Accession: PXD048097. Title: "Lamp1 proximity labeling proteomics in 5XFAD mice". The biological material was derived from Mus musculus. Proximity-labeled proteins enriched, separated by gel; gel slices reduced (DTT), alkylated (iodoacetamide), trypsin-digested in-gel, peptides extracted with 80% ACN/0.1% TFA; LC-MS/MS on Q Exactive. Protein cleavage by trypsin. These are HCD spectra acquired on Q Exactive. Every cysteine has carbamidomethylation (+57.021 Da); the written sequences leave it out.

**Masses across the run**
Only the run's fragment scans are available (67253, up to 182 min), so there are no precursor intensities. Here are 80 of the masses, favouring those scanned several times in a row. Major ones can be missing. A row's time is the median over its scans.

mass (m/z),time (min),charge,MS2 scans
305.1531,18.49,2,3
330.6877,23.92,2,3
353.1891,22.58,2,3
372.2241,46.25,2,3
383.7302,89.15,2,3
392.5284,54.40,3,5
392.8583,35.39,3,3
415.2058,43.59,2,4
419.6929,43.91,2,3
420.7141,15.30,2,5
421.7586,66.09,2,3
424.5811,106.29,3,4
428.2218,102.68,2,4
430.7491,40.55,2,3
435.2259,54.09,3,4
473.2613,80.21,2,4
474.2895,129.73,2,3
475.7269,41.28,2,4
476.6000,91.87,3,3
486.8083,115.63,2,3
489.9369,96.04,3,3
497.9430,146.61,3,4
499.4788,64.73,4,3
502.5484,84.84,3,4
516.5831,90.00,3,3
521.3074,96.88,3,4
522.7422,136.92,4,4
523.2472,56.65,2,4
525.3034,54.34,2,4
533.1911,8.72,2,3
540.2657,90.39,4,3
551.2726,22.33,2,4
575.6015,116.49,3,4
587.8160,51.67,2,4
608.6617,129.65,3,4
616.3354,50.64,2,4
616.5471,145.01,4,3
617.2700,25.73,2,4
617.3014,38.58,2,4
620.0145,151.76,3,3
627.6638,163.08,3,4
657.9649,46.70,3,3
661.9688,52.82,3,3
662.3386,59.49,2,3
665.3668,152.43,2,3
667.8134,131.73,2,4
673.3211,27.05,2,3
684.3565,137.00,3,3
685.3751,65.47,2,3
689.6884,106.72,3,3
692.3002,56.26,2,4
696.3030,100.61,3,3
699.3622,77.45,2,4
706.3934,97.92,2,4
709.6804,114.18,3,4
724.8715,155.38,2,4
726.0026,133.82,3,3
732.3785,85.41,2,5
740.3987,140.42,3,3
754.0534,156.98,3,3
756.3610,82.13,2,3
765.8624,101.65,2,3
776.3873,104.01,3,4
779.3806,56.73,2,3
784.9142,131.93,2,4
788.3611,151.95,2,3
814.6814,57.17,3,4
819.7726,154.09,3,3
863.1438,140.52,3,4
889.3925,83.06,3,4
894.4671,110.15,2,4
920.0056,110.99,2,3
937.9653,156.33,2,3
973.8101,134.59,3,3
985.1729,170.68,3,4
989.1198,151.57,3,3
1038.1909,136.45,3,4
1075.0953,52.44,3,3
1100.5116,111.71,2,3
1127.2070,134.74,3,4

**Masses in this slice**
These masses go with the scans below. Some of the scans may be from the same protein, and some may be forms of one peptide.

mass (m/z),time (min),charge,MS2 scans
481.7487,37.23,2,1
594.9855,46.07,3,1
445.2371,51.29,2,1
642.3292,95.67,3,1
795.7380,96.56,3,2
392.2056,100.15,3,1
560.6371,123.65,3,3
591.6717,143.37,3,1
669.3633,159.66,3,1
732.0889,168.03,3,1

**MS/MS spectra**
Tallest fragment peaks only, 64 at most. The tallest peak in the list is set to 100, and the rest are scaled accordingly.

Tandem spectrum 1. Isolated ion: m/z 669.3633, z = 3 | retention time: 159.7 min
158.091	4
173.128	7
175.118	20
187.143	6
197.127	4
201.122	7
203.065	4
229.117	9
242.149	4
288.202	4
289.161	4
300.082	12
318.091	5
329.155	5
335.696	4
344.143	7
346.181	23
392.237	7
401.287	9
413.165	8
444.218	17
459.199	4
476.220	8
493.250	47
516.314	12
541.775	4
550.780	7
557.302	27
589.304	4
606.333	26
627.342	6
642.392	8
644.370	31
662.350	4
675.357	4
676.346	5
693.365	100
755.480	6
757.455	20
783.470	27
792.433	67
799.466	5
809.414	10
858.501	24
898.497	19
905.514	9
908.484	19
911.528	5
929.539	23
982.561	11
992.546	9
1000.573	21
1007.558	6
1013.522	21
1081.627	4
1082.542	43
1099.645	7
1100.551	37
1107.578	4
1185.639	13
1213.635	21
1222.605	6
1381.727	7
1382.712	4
Candidate: unknown

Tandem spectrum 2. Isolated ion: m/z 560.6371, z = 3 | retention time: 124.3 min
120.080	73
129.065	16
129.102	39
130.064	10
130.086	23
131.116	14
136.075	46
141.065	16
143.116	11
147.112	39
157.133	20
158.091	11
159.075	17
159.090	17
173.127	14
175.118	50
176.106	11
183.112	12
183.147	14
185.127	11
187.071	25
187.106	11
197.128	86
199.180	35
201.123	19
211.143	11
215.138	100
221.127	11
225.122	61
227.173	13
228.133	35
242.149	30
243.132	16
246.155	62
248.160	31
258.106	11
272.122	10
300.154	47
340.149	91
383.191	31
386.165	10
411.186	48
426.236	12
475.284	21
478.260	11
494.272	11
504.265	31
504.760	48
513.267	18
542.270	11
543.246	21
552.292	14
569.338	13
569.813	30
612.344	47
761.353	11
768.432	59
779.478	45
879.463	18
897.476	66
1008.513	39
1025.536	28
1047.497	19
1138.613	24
Candidate: ELDAIIQEGVHNITK
ID confidence: very high, 99%
Protein: ATP-dependent RNA helicase SUPV3L1, mitochondrial (Supv3l1, Q80YD1)
Marked peaks:
147.112 → y1
248.160 → y2
475.284 → y4
612.344 → y5
768.432 → y7
897.476 → y8
1025.536 → y9
513.267 → y9 2+
1138.613 → y10
569.813 → y10 2+
243.132 → b2
129.102 → y1-H2O
130.086 → y1-NH3
879.463 → y8-H2O
1008.513 → y9-NH3
504.265 → y9-H2O 2+
504.760 → y9-NH3 2+
225.122 → b2-H2O
340.149 → b3-H2O
411.186 → b4-H2O
215.138 → a2
157.133 → int(AI-CO)
159.075 → int(DA-CO)
185.127 → int(AI)
187.071 → int(DA)
199.180 → int(II-CO)
227.173 → int(II)
228.133 → int(NI)
242.149 → int(IQ)
258.106 → int(QE)
300.154 → int(LDA)

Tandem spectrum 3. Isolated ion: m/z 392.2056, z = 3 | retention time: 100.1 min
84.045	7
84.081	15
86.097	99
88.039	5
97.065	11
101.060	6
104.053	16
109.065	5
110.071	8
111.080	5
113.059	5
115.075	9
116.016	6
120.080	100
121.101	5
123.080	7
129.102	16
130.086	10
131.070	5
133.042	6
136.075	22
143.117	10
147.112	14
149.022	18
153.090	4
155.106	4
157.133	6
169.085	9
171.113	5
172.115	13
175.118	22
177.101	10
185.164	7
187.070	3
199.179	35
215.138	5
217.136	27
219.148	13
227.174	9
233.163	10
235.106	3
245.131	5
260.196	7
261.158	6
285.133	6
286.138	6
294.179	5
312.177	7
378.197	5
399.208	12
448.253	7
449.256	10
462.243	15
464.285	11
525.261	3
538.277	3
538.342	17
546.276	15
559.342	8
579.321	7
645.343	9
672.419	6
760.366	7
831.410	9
Candidate: MIVADVFSHR
ID confidence: very high, 99%
Protein: Ubiquitin carboxyl-terminal hydrolase 11 (Usp11, Q99K46)
Marked peaks:
175.118 → y1
312.177 → y2
399.208 → y3
546.276 → y4
645.343 → y5
760.366 → y6
831.410 → y7
245.131 → b2
217.136 → a2
143.117 → int(VA-CO)
171.113 → int(VA)
187.070 → int(AD)
235.106 → int(FS)
286.138 → int(VAD)
86.097 → L/I immonium
88.039 → D immonium
104.053 → M immonium
110.071 → H immonium
120.080 → F immonium

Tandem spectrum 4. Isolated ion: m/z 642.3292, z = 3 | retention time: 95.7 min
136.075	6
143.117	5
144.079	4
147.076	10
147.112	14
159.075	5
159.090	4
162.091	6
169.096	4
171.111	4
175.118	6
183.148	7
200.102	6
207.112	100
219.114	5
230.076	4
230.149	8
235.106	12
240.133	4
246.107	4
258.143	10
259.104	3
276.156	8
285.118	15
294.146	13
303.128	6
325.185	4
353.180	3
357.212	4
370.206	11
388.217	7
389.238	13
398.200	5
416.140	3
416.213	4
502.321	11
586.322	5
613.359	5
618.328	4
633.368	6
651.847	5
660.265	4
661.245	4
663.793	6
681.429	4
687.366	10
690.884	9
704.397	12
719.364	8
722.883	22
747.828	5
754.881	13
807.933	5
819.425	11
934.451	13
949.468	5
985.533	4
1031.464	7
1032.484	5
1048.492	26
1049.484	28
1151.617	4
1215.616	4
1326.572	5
Candidate: not identified
Seems to contain ions of: SFNDDAMLIEK/2 at m/z 641.80, with y1 147.112, b2 235.106, y2 276.156, y3 389.238, y4 502.321, y5 633.368, y6 704.397, y7 819.425, y8 934.451, y9 1048.492

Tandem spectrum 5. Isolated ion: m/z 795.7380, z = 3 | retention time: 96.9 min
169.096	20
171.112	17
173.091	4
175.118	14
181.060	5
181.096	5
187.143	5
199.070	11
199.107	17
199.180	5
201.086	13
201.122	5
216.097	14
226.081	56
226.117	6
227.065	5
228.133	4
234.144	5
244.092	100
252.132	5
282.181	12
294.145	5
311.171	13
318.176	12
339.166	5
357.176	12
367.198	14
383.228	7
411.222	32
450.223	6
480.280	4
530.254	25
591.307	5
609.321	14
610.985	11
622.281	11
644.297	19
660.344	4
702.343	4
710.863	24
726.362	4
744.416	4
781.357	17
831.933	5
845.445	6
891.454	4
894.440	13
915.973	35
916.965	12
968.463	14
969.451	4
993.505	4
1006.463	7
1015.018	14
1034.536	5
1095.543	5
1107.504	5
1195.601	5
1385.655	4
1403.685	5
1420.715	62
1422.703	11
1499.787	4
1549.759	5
Candidate: ENIPTPALEPQTTVIHNPDGNK
ID confidence: very high, 99%
Protein: Isoform 4 of Calcium/calmodulin-dependent protein kinase type II subunit delta (Camk2d, Q6PHZ2-5)
Marked peaks:
318.176 → y3
530.254 → y5
644.297 → y6
781.357 → y7
894.440 → y8
993.505 → y9
1195.601 → y11
1420.715 → y13
710.863 → y13 2+
1549.759 → y14
831.933 → y15 2+
915.973 → y17 2+
1015.018 → y19 2+
244.092 → b2
357.176 → b3
1403.685 → y13-NH3
702.343 → y13-NH3 2+
226.081 → b2-H2O
227.065 → b2-NH3
339.166 → b3-H2O
216.097 → a2
169.096 → int(PA)
171.112 → int(PT-CO)
181.096 → int(PT-H2O)
199.107 → int(PT)
201.122 → int(TV)
226.117 → int(PQ)
228.133 → int(NI)
282.181 → int(PAL)
367.198 → int(PTPA)
383.228 → int(TPAL)
411.222 → int(PALE)
480.280 → int(PTPAL)
609.321 → int(PTPALE)

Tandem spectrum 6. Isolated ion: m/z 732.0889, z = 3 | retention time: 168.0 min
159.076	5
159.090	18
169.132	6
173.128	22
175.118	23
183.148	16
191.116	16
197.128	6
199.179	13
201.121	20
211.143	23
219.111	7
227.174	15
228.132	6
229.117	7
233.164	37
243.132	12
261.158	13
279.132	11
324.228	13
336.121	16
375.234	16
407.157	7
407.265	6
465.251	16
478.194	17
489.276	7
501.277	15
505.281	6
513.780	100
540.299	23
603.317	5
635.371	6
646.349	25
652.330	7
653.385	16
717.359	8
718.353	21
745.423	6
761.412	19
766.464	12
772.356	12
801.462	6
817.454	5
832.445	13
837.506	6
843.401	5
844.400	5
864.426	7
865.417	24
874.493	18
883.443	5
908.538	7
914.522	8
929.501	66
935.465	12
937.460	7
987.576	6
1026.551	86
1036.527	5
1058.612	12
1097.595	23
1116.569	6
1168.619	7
Candidate: FLPLITDILAAPPSVGVDISR
ID confidence: very high, 99%
Protein: Katanin p80 WD40 repeat-containing subunit B1 (Katnb1, Q8BG40)
Marked peaks:
175.118 → y1
375.234 → y3
646.349 → y6
745.423 → y7
832.445 → y8
929.501 → y9
465.251 → y9 2+
1026.551 → y10
513.780 → y10 2+
1097.595 → y11
1168.619 → y12
261.158 → b2
540.299 → y11-H2O 2+
233.164 → a2
173.128 → int(IS-CO)
183.148 → int(LP-CO)
199.179 → int(LI-CO)
201.121 → int(IS)
211.143 → int(LP)
227.174 → int(LI)
229.117 → int(DI)
324.228 → int(LPL)
653.385 → int(PLITDI)

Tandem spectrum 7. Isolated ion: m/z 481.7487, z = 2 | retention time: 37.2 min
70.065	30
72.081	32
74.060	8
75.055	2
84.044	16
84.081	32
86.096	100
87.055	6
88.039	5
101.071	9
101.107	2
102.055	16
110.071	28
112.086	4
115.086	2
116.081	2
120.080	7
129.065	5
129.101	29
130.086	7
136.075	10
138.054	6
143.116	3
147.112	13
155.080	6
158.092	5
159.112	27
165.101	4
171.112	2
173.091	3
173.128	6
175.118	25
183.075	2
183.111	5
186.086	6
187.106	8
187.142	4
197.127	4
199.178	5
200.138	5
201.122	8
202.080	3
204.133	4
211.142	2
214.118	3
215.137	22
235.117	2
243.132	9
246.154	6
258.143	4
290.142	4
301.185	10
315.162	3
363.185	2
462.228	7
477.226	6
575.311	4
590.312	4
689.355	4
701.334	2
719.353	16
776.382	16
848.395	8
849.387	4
Candidate: SVSNLSEAR
ID confidence: high, 95%
Protein: Cyclin-dependent kinase-like 5 (Cdkl5, Q3UTQ8)
Marked peaks:
175.118 → y1
246.154 → y2
462.228 → y4
575.311 → y5
689.355 → y6
776.382 → y7
187.106 → b2
158.092 → y1-NH3
159.112 → a2
315.162 → int(SNL)
72.081 → V immonium
84.044 → E-H2O immonium
86.096 → L/I immonium
87.055 → N immonium
102.055 → E immonium
112.086 → R-NH3 immonium
Likely also present: LEELNSEK/2 at m/z 481.25, with y1 147.112, b2 243.132, y3 363.185, y4 477.226, y5 590.312, y6 719.353, y7 848.395

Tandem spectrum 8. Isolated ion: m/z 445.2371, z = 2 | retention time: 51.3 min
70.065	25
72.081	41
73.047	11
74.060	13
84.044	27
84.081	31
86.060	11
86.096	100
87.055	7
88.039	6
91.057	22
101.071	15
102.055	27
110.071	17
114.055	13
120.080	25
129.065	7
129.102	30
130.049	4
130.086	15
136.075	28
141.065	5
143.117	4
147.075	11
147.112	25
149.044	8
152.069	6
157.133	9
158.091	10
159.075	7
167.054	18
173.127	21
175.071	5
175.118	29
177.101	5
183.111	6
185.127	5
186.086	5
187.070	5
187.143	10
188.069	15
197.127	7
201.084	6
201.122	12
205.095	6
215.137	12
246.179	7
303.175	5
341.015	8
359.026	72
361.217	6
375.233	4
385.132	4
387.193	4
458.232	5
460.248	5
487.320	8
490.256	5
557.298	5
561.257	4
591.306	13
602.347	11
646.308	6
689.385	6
Candidate: [Acetyl]-ASSDIQVK
ID confidence: very high, 99%
Protein: Stathmin (Stmn1, P54227)
Marked peaks:
147.112 → y1
246.179 → y2
487.320 → y4
602.347 → y5
689.385 → y6
114.055 → b1
201.084 → b2
129.102 → y1-H2O
130.086 → y1-NH3
385.132 → b4-H2O
86.060 → a1
72.081 → V immonium
84.044 → Q-NH3 immonium
84.081 → K-NH3 immonium
86.096 → L/I immonium
88.039 → D immonium
101.071 → Q immonium

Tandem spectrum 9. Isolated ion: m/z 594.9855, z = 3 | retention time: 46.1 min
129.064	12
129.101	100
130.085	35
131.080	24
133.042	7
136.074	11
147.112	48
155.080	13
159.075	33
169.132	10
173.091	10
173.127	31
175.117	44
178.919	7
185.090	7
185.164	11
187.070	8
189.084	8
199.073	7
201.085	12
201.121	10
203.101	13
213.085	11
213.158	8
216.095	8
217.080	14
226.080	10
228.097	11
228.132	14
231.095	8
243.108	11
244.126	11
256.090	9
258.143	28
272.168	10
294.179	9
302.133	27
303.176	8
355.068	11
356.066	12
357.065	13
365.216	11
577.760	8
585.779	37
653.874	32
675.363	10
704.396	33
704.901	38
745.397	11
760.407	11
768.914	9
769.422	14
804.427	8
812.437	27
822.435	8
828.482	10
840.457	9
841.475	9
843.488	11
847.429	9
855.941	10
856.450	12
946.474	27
Candidate: ASSETPRPQPVDKLEK picked at isotope +1
ID confidence: high, 90%
Protein: RING finger protein 214 (Rnf214, Q8BFU3)
Marked peaks:
147.112 → y1
828.482 → y7
653.874 → y11 2+
704.396 → y12 2+
768.914 → y13 2+
812.437 → y14 2+
855.941 → y15 2+
159.075 → b2
129.101 → y1-H2O
130.085 → y1-NH3
258.143 → y2-H2O
760.407 → y13-NH3 2+
847.429 → y15-NH3 2+
228.097 → b3-H2O
131.080 → a2
704.901 → y12 2+ isotope
769.422 → y13 2+ isotope
856.450 → y15 2+ isotope

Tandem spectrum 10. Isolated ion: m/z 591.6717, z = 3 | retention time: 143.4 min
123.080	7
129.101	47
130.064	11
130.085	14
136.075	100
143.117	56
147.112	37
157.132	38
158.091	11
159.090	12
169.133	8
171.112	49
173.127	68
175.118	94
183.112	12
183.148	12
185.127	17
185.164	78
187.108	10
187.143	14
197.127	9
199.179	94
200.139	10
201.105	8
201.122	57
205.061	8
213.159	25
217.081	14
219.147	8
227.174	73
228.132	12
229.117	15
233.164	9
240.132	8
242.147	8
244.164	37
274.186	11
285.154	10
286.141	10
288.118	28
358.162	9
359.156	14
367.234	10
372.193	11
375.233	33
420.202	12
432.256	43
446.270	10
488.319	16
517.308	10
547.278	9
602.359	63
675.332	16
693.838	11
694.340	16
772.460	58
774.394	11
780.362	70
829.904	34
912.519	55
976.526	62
Candidate: ILVATDAIGM[Oxidation]GLNLSIR
ID confidence: high, 90%
Protein: ATP-dependent RNA helicase SUPV3L1, mitochondrial (Supv3l1, Q80YD1)
Marked peaks:
175.118 → y1
375.233 → y3
488.319 → y4
602.359 → y5
772.460 → y7
976.526 → y9
227.174 → b2
158.091 → y1-NH3
912.519 → y9-CH4SO
199.179 → a2
242.147 → int(AIG)
285.154 → int(GLN)
288.118 → int(ATD)
359.156 → int(ATDA)

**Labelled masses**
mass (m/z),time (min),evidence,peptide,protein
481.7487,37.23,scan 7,SVSNLSEAR,Cdkl5
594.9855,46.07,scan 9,ASSETPRPQPVDKLEK picked at isotope +1,Rnf214
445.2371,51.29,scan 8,[Acetyl]-ASSDIQVK,Stmn1
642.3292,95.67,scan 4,unassigned,-
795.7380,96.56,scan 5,ENIPTPALEPQTTVIHNPDGNK,Camk2d
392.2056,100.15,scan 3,MIVADVFSHR,Usp11
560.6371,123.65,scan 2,ELDAIIQEGVHNITK,Supv3l1
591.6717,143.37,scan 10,ILVATDAIGM[Oxidation]GLNLSIR,Supv3l1
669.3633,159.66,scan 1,unassigned,-
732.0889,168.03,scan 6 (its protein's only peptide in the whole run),FLPLITDILAAPPSVGVDISR,Katnb1 (rests on one peptide)

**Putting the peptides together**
- Scans 2 and 10: 2 peptides of ATP-dependent RNA helicase SUPV3L1, mitochondrial (Supv3l1, Q80YD1). These scans cover residues 420-436 and 661-675 of its 779 residues.